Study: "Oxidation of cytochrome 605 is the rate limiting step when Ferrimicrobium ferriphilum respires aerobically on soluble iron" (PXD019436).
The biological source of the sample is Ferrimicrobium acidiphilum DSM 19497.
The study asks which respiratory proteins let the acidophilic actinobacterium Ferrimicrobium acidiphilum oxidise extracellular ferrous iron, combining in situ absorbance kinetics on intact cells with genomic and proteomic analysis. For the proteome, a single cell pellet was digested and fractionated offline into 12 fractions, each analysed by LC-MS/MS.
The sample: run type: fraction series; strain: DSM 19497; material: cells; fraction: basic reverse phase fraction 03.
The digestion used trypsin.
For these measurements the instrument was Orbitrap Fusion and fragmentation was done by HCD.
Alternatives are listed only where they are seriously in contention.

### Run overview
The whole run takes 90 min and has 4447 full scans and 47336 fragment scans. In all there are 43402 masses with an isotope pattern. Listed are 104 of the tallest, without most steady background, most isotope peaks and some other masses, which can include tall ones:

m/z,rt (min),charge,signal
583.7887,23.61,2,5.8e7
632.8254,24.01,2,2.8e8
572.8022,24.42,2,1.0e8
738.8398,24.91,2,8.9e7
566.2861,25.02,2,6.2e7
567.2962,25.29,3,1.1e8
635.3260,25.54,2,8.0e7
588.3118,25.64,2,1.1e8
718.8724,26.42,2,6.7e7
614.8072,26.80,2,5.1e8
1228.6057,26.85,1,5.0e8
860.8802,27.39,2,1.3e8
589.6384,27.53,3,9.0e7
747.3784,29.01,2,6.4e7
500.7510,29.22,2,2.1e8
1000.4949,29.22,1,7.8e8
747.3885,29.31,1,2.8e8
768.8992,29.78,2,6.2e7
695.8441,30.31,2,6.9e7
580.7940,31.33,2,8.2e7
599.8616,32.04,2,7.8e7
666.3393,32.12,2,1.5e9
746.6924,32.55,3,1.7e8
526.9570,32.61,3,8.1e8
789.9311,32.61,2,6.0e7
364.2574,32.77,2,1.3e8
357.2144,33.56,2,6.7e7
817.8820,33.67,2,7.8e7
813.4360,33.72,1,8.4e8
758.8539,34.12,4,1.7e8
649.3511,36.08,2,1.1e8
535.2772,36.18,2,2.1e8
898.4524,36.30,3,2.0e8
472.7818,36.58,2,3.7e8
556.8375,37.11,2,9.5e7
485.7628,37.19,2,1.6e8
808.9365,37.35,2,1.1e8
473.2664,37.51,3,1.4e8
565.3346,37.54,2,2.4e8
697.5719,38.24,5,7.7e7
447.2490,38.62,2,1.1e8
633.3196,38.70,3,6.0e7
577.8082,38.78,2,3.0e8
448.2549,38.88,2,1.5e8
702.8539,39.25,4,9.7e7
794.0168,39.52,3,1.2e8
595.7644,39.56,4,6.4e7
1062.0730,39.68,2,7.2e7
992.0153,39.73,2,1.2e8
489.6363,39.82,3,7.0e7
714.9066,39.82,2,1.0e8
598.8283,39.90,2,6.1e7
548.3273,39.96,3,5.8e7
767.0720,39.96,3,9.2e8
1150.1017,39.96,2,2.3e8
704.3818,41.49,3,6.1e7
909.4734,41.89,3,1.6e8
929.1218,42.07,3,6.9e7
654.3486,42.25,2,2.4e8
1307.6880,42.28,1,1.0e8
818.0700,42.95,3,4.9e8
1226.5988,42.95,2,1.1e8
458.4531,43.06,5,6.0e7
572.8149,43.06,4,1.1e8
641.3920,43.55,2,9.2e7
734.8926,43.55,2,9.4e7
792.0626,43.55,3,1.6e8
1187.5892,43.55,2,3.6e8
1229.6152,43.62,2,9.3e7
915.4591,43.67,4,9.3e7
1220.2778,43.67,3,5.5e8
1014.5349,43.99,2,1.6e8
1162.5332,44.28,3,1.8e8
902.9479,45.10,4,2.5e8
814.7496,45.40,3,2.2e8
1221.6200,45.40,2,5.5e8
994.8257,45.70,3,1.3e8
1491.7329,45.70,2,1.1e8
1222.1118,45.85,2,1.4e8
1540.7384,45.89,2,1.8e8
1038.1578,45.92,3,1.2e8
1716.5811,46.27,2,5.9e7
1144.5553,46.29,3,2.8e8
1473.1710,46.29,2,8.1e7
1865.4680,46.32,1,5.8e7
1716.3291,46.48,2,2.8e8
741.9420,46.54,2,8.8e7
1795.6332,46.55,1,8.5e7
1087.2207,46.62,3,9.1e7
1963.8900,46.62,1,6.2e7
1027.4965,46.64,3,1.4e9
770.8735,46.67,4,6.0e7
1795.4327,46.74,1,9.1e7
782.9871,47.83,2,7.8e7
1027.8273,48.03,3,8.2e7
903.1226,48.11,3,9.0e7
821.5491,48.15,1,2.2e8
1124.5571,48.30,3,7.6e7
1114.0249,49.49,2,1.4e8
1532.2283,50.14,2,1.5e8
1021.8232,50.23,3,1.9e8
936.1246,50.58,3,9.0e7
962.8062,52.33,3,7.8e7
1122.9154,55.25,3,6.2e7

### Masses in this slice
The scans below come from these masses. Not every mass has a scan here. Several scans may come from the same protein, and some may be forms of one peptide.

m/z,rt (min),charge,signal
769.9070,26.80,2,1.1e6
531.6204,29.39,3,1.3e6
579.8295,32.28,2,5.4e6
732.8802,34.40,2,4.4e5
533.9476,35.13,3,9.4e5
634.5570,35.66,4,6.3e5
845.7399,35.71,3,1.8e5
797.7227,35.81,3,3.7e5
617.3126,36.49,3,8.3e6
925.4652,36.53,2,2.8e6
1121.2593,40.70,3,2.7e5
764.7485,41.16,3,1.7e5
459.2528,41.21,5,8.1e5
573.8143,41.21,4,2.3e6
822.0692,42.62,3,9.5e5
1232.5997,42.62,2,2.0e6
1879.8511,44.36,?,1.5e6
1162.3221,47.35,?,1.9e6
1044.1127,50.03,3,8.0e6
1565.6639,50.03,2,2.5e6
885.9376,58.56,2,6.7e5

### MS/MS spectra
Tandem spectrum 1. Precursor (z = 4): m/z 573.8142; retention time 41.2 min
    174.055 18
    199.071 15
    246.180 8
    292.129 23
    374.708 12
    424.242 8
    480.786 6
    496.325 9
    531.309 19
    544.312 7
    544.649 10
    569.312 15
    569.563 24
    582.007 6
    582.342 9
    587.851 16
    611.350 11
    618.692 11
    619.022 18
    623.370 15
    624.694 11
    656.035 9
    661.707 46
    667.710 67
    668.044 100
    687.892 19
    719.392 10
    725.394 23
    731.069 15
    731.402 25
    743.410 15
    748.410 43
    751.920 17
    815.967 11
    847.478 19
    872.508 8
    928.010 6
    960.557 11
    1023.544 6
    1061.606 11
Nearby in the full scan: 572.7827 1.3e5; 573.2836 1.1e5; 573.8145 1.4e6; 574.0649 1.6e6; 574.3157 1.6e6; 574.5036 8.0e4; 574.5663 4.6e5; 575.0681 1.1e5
Sequence: TW[+3.9949]EQLKQEALTLVHDHLVK
Chance of being right: 90%
Labelled peaks: y2+ = 246.180 | y4+ = 496.325 | y5+ = 611.350 | y6+ = 748.410 | y6++ = 374.708 | y7+ = 847.478 | y7++ = 424.242 | y8+ = 960.557 | y8++ = 480.786 | y9+ = 1061.606 | y9++ = 531.309 | y10++ = 587.851 | y11++ = 623.370 | y12++ = 687.892 | y13++ = 751.920 | y14++ = 815.967 | y14+++ = 544.312 | y15++ = 872.508 | y15+++ = 582.007 | y16+++ = 624.694 | y17+++ = 667.710 | y18+++ = 731.069 | b2+ = 292.129 | y13-NH3++ = 743.410 | precursor-H2O++++ = 569.312 | precursor-NH3++++ = 569.563 | y14+++ isotope = 544.649 | y15+++ isotope = 582.342 | y17+++ isotope = 668.044 | y18+++ isotope = 731.402

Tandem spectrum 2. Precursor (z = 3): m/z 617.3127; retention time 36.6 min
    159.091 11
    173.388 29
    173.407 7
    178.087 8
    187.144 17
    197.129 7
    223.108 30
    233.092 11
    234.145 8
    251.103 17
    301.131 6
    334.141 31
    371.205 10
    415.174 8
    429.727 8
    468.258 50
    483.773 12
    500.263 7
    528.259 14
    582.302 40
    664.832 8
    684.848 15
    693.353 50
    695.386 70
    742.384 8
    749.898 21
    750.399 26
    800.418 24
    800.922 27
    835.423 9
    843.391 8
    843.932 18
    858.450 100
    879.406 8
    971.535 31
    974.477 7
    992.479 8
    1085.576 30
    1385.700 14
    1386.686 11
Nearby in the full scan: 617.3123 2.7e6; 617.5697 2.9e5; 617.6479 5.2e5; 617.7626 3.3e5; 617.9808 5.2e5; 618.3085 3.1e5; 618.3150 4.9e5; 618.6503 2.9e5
Sequence: YSTIGGWNLYINPHSK
Chance of being right: 99%
Labelled peaks: y2+ = 234.145 | y3+ = 371.205 | y4+ = 468.258 | y5+ = 582.302 | y6+ = 695.386 | y7+ = 858.450 | y7++ = 429.727 | y8+ = 971.535 | y9+ = 1085.576 | y12+ = 1385.700 | y12++ = 693.353 | y13++ = 749.898 | y13+++ = 500.263 | y14++ = 800.418 | y15++ = 843.932 | b2+ = 251.103 | b8+ = 879.406 | b9+ = 992.479 | y12-NH3++ = 684.848 | y15-NH3++ = 835.423 | b2-H2O+ = 233.092 | b3-H2O+ = 334.141 | b9-H2O+ = 974.477 | a2+ = 223.108 | int. WN = 301.131 | int. GGWN = 415.174 | W immonium = 159.091 | y13++ isotope = 750.399 | y14++ isotope = 800.922

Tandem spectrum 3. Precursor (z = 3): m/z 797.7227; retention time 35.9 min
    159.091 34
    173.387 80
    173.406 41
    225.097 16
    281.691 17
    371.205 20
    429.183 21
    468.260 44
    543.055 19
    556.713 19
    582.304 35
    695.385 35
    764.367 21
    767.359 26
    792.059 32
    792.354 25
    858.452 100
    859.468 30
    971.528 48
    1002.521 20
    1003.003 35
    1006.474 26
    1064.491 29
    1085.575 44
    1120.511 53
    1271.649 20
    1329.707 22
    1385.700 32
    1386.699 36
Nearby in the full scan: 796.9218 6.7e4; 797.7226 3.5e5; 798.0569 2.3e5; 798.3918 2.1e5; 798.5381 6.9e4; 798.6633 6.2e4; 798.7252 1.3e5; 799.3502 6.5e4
Against scan 2, this peptide measures about 541.23 Da heavier. Shared peaks include scan 2's y3+, y4+, y5+, y6+, y7+, y8+, y9+ and y12+.
Sequence: HSYPGYSTIGGWNLYINPHSK
Chance of being right: 99%
Labelled peaks: y3+ = 371.205 | y4+ = 468.260 | y5+ = 582.304 | y6+ = 695.385 | y7+ = 858.452 | y8+ = 971.528 | y9+ = 1085.575 | y10+ = 1271.649 | y12+ = 1385.700 | y18++ = 1002.521 | b2+ = 225.097 | b9+ = 1006.474 | b11+ = 1120.511 | b14++ = 767.359 | precursor-NH3+++ = 792.059 | W immonium = 159.091 | y12+ isotope = 1386.699

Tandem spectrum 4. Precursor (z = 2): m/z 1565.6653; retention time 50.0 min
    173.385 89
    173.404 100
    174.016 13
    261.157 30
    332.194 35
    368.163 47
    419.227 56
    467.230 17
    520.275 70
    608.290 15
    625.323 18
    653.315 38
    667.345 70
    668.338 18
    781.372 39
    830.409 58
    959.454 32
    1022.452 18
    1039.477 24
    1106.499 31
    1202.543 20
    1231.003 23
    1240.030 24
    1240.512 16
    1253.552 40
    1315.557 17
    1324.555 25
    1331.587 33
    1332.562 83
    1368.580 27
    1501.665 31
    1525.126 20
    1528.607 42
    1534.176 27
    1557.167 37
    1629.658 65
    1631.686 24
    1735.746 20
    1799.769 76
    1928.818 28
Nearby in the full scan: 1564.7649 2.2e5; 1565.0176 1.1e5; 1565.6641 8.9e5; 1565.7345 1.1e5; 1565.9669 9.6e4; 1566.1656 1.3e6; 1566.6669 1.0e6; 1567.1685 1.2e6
Sequence: YGFVWQGNSYEGLTC[+57.0215]DFM[+15.9949]EYFTSAGGK
Chance of being right: 99%
Labelled peaks: y3+ = 261.157 | y4+ = 332.194 | y5+ = 419.227 | y6+ = 520.275 | y7+ = 667.345 | y8+ = 830.409 | y9+ = 959.454 | y10+ = 1106.499 | y11+ = 1253.552 | y12+ = 1368.580 | y13+ = 1528.607 | y14+ = 1629.658 | y16+ = 1799.769 | y17+ = 1928.818 | y23++ = 1332.562 | b3+ = 368.163 | b4+ = 467.230 | b5+ = 653.315 | b6+ = 781.372 | b9+ = 1039.477 | b10+ = 1202.543 | b11+ = 1331.587 | b13+ = 1501.665 | y22-NH3++ = 1231.003 | b9-NH3+ = 1022.452 | precursor-NH3++ = 1557.167

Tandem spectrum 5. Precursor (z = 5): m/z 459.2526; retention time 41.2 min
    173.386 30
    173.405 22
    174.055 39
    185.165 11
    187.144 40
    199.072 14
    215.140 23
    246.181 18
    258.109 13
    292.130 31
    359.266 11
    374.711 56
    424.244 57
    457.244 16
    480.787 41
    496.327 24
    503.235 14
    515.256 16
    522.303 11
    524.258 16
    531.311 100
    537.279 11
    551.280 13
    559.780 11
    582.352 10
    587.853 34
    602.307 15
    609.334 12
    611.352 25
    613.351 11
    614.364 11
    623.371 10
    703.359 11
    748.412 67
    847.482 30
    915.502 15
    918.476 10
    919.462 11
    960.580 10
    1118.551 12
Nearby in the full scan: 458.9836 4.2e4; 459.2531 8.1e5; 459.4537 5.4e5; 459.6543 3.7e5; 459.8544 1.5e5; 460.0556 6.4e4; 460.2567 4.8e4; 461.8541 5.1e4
Same neutral mass as scan 1, at another charge and at about the same time. Recurring here: that scan's y6+, y6++, y7+, y7++, y8++, y9++, y10++ and y11++.
Sequence: TW[+3.9949]EQLKQEALTLVHDHLVK
Chance of being right: 85%
Other candidates: anything else (prob. 15%)
Labelled peaks: y2+ = 246.181 | y3+ = 359.266 | y4+ = 496.327 | y5+ = 611.352 | y6+ = 748.412 | y6++ = 374.711 | y7+ = 847.482 | y7++ = 424.244 | y8++ = 480.787 | y9++ = 531.311 | y10++ = 587.853 | y11++ = 623.371 | b2+ = 292.130 | b7+ = 918.476 | b8++ = 524.258 | b9+ = 1118.551 | b9++ = 559.780 | y9-H2O++ = 522.303 | y11-H2O++ = 614.364 | b8-H2O++ = 515.256 | int. LT-CO = 187.144 | int. LT = 215.140 | int. EQ = 258.109 | int. KQEA = 457.244 | int. HDHL = 503.235

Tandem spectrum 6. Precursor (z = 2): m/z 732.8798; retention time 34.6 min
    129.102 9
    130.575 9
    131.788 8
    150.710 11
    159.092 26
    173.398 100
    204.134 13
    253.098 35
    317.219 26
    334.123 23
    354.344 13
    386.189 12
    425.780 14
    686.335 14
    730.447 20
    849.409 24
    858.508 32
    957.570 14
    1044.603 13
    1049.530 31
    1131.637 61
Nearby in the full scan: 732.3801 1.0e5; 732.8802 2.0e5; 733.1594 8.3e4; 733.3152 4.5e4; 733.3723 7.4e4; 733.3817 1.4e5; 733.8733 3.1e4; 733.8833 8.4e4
Sequence: WM[+15.9949]SSVQAQTILGK
Chance of being right: 99%
Labelled peaks: y2+ = 204.134 | y3+ = 317.219 | y7+ = 730.447 | y8+ = 858.508 | y9+ = 957.570 | y10+ = 1044.603 | y11+ = 1131.637 | b2+ = 334.123 | y1-H2O+ = 129.102 | W immonium = 159.092

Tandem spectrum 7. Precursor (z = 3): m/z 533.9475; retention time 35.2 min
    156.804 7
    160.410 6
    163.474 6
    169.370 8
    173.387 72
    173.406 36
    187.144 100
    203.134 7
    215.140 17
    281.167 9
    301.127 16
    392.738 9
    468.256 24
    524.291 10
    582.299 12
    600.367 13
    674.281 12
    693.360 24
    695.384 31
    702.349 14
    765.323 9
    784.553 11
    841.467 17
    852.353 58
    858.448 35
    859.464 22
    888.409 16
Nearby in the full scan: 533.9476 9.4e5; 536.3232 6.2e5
Relative to scan 2, this peptide measures about 250.10 Da lighter. Recurring here: that scan's y4+, y5+, y6+, y7+ and y12++.
Sequence: TIGGWNLYINPHSK
Chance of being right: 90%
Labelled peaks: y4+ = 468.256 | y5+ = 582.299 | y6+ = 695.384 | y7+ = 858.448 | y12++ = 693.360 | b2+ = 215.140 | a2+ = 187.144 | int. WN = 301.127

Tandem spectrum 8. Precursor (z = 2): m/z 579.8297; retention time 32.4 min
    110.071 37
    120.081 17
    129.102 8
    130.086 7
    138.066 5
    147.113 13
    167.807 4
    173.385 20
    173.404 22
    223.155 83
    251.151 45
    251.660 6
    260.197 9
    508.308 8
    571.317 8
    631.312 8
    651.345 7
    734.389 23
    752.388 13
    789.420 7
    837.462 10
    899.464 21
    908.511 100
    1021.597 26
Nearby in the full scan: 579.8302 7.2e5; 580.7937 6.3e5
Sequence: HIATDLTFIK
Chance of being right: 99%
Labelled peaks: y1+ = 147.113 | y2+ = 260.197 | y4+ = 508.308 | y7+ = 837.462 | y8+ = 908.511 | y9+ = 1021.597 | b2+ = 251.151 | b6+ = 651.345 | b7+ = 752.388 | b8+ = 899.464 | y1-H2O+ = 129.102 | y1-NH3+ = 130.086 | b7-H2O+ = 734.389 | a2+ = 223.155 | precursor-NH3++ = 571.317 | H immonium = 110.071 | F immonium = 120.081

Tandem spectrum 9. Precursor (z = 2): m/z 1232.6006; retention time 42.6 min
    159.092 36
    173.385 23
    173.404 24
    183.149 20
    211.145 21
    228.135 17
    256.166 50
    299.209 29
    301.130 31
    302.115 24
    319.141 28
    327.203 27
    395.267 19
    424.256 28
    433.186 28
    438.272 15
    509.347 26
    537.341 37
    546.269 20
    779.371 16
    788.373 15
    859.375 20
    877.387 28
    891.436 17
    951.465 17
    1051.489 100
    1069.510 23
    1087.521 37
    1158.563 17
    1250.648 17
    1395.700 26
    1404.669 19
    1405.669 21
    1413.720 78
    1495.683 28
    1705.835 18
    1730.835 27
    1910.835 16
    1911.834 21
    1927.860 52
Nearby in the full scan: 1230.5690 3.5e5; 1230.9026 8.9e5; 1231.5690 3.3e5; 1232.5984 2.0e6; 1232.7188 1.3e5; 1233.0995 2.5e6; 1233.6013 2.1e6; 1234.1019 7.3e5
Sequence: VGVAPLPTFSGHSYPGYSTIGGWN
Chance of being right: 90%
Labelled peaks: y2+ = 319.141 | y4+ = 433.186 | y5+ = 546.269 | y10+ = 1051.489 | y18+ = 1927.860 | y20++ = 1069.510 | b3+ = 256.166 | b4+ = 327.203 | b5+ = 424.256 | b6+ = 537.341 | b13+ = 1250.648 | b14+ = 1413.720 | y2-H2O+ = 301.130 | y2-NH3+ = 302.115 | y18-NH3+ = 1910.835 | b14-H2O+ = 1395.700 | a4+ = 299.209 | a6+ = 509.347 | int. PL-CO = 183.149 | int. PL = 211.145 | int. GVA = 228.135 | W immonium = 159.092 | y18-NH3+ isotope = 1911.834

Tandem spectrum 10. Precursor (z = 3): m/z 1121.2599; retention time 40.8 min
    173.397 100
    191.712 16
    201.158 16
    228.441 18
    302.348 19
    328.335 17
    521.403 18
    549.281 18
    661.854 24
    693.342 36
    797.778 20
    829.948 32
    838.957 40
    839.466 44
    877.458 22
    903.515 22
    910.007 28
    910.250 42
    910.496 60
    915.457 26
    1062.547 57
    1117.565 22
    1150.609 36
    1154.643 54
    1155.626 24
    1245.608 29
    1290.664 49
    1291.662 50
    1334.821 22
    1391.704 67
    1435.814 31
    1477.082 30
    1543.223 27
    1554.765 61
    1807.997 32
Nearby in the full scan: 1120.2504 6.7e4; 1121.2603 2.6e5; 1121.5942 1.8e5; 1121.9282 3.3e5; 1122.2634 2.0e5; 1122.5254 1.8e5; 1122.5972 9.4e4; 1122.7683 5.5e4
Sequence: LIARPAGTPNYPALSTAIYTN[+0.9840]INAALN[+0.9840]GSTSVK
Chance of being right: 85%
Other candidates: anything else (prob. 15%)
Labelled peaks: y7+ = 693.342 | y9+ = 877.458 | y11+ = 1062.547 | y13+ = 1290.664 | y14+ = 1391.704 | y15+ = 1554.765 | y25++ = 1291.662 | b11+ = 1154.643 | b13++ = 661.854 | b14+ = 1435.814 | b18+ = 1807.997 | b22++ = 1150.609 | b17-H2O++ = 838.957 | b17-NH3++ = 839.466

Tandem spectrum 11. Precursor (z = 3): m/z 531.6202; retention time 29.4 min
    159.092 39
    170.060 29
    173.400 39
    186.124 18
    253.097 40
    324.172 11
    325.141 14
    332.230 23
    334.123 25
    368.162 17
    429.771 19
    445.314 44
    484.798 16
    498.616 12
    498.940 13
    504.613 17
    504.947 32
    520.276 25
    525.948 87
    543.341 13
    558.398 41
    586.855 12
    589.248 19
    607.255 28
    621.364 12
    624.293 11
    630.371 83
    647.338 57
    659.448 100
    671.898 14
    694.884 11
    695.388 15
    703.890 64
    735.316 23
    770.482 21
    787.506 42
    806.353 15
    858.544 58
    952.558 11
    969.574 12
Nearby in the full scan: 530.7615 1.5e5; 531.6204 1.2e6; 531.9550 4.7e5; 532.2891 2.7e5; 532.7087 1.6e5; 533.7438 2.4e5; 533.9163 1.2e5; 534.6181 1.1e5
Against scan 6, this peptide measures about 128.09 Da heavier. The peaks in common include scan 6's b2+. Shifted by that mass: scan 6's y2+ to 332.230 (y3+ here), y3+ to 445.314 (y4+ here), y7+ to 858.544 (y8+ here).
Sequence: WM[+15.9949]SSVQAQTILGKK
Chance of being right: 99%
Labelled peaks: y3+ = 332.230 | y4+ = 445.314 | y5+ = 558.398 | y6+ = 659.448 | y7+ = 787.506 | y8+ = 858.544 | y8++ = 429.771 | y10++ = 543.341 | y11++ = 586.855 | y12++ = 630.371 | y13++ = 703.890 | b2+ = 334.123 | b5+ = 607.255 | b6+ = 735.316 | b7+ = 806.353 | y7-NH3+ = 770.482 | y9-NH3+ = 969.574 | y9-H2O++ = 484.798 | y12-H2O++ = 621.364 | y13-H2O++ = 694.884 | b5-H2O+ = 589.248 | precursor-NH3+++ = 525.948 | int. GK = 186.124 | W immonium = 159.092 | y13-H2O++ isotope = 695.388

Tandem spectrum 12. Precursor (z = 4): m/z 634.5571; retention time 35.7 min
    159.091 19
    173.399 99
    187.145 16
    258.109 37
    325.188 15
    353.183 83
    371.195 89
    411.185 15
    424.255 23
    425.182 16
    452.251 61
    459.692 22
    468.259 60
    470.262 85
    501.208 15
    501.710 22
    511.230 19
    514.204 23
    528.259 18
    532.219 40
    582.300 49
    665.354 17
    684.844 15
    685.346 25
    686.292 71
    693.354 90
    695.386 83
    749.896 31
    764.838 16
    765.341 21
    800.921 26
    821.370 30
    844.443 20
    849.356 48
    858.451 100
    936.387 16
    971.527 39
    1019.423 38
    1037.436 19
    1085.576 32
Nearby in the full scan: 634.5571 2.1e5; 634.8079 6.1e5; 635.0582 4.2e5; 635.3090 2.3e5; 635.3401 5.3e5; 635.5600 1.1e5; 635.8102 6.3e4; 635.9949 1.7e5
Compared with scan 3, the neutral mass is about 144.05 Da heavier. The peaks in common include that scan's y4+, y5+, y6+, y7+, y8+ and y9+.
Sequence: SGHSYPGYSTIGGWNLYINPHSK
Chance of being right: 99%
Labelled peaks: y4+ = 468.259 | y5+ = 582.300 | y6+ = 695.386 | y7+ = 858.451 | y8+ = 971.527 | y9+ = 1085.576 | y12++ = 693.354 | y13++ = 749.896 | b5+ = 532.219 | b7+ = 686.292 | b8+ = 849.356 | b8++ = 425.182 | b9+ = 936.387 | b10+ = 1037.436 | y12-NH3++ = 684.844 | b5-H2O+ = 514.204 | b9-H2O++ = 459.692 | b10-H2O+ = 1019.423 | int. INP = 325.188 | W immonium = 159.091

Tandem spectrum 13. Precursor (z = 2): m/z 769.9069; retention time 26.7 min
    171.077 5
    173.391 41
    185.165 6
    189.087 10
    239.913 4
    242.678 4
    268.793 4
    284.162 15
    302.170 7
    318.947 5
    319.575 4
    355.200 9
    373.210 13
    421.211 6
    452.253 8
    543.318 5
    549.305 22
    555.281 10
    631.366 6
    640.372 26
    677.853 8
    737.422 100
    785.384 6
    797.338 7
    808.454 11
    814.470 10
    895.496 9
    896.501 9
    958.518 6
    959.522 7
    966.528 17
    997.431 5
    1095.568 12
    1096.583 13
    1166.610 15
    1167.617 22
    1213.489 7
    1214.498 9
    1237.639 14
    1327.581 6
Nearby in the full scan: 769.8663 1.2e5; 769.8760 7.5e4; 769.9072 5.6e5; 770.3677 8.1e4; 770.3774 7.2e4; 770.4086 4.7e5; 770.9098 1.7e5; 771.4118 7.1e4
Sequence: TSIAAEASAPPPEKVA
Chance of being right: 99%
Labelled peaks: y5+ = 543.318 | y6+ = 640.372 | y7+ = 737.422 | y8+ = 808.454 | y9+ = 895.496 | y10+ = 966.528 | y11+ = 1095.568 | y12+ = 1166.610 | y13+ = 1237.639 | b2+ = 189.087 | b3+ = 302.170 | b4+ = 373.210 | b2-H2O+ = 171.077 | b3-H2O+ = 284.162 | b4-H2O+ = 355.200 | b6-H2O+ = 555.281 | int. PPPE = 421.211 | int. PPEK = 452.253 | int. PPPEK = 549.305 | y9+ isotope = 896.501

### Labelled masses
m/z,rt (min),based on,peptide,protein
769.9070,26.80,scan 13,TSIAAEASAPPPEKVA,Putative ABC transporter-binding protein (A0A0D8FQH5)
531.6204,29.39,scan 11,WM[+15.9949]SSVQAQTILGKK,Putative ABC transporter-binding protein (A0A0D8FQH5)
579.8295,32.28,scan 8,HIATDLTFIK,Putative ABC transporter-binding protein (A0A0D8FQH5)
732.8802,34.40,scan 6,WM[+15.9949]SSVQAQTILGK,Putative ABC transporter-binding protein (A0A0D8FQH5)
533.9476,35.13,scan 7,TIGGWNLYINPHSK,Putative ABC transporter-binding protein (A0A0D8FQH5)
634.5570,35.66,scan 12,SGHSYPGYSTIGGWNLYINPHSK,Putative ABC transporter-binding protein (A0A0D8FQH5)
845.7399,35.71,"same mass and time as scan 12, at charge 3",SGHSYPGYSTIGGWNLYINPHSK,Putative ABC transporter-binding protein (A0A0D8FQH5)
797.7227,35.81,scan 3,HSYPGYSTIGGWNLYINPHSK,Putative ABC transporter-binding protein (A0A0D8FQH5)
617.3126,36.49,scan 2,YSTIGGWNLYINPHSK,Putative ABC transporter-binding protein (A0A0D8FQH5)
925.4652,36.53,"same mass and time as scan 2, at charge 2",YSTIGGWNLYINPHSK,Putative ABC transporter-binding protein (A0A0D8FQH5)
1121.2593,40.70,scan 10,LIARPAGTPNYPALSTAIYTN[+0.9840]INAALN[+0.9840]GSTSVK,Putative ABC transporter-binding protein (A0A0D8FQH5)
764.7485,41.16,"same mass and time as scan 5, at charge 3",TW[+3.9949]EQLKQEALTLVHDHLVK,Putative ABC transporter-binding protein (A0A0D8FQH5)
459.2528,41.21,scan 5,TW[+3.9949]EQLKQEALTLVHDHLVK,Putative ABC transporter-binding protein (A0A0D8FQH5)
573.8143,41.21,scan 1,TW[+3.9949]EQLKQEALTLVHDHLVK,Putative ABC transporter-binding protein (A0A0D8FQH5)
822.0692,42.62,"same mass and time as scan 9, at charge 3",VGVAPLPTFSGHSYPGYSTIGGWN,Putative ABC transporter-binding protein (A0A0D8FQH5)
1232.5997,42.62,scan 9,VGVAPLPTFSGHSYPGYSTIGGWN,Putative ABC transporter-binding protein (A0A0D8FQH5)
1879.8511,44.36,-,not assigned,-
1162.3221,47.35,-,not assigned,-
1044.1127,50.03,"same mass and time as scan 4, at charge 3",YGFVWQGNSYEGLTC[+57.0215]DFM[+15.9949]EYFTSAGGK,Putative ABC transporter-binding protein (A0A0D8FQH5)
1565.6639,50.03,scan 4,YGFVWQGNSYEGLTC[+57.0215]DFM[+15.9949]EYFTSAGGK,Putative ABC transporter-binding protein (A0A0D8FQH5)
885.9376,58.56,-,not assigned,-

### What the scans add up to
- Scans 1, 2, 3, 4, 5, 6, 7, 8, 9, 10, 11, 12 and 13: 12 peptides of Putative ABC transporter-binding protein (FEAC_27220, A0A0D8FQH5). These scans cover residues 185-230, 308-363, 375-390 and 395-427 of its 445 residues.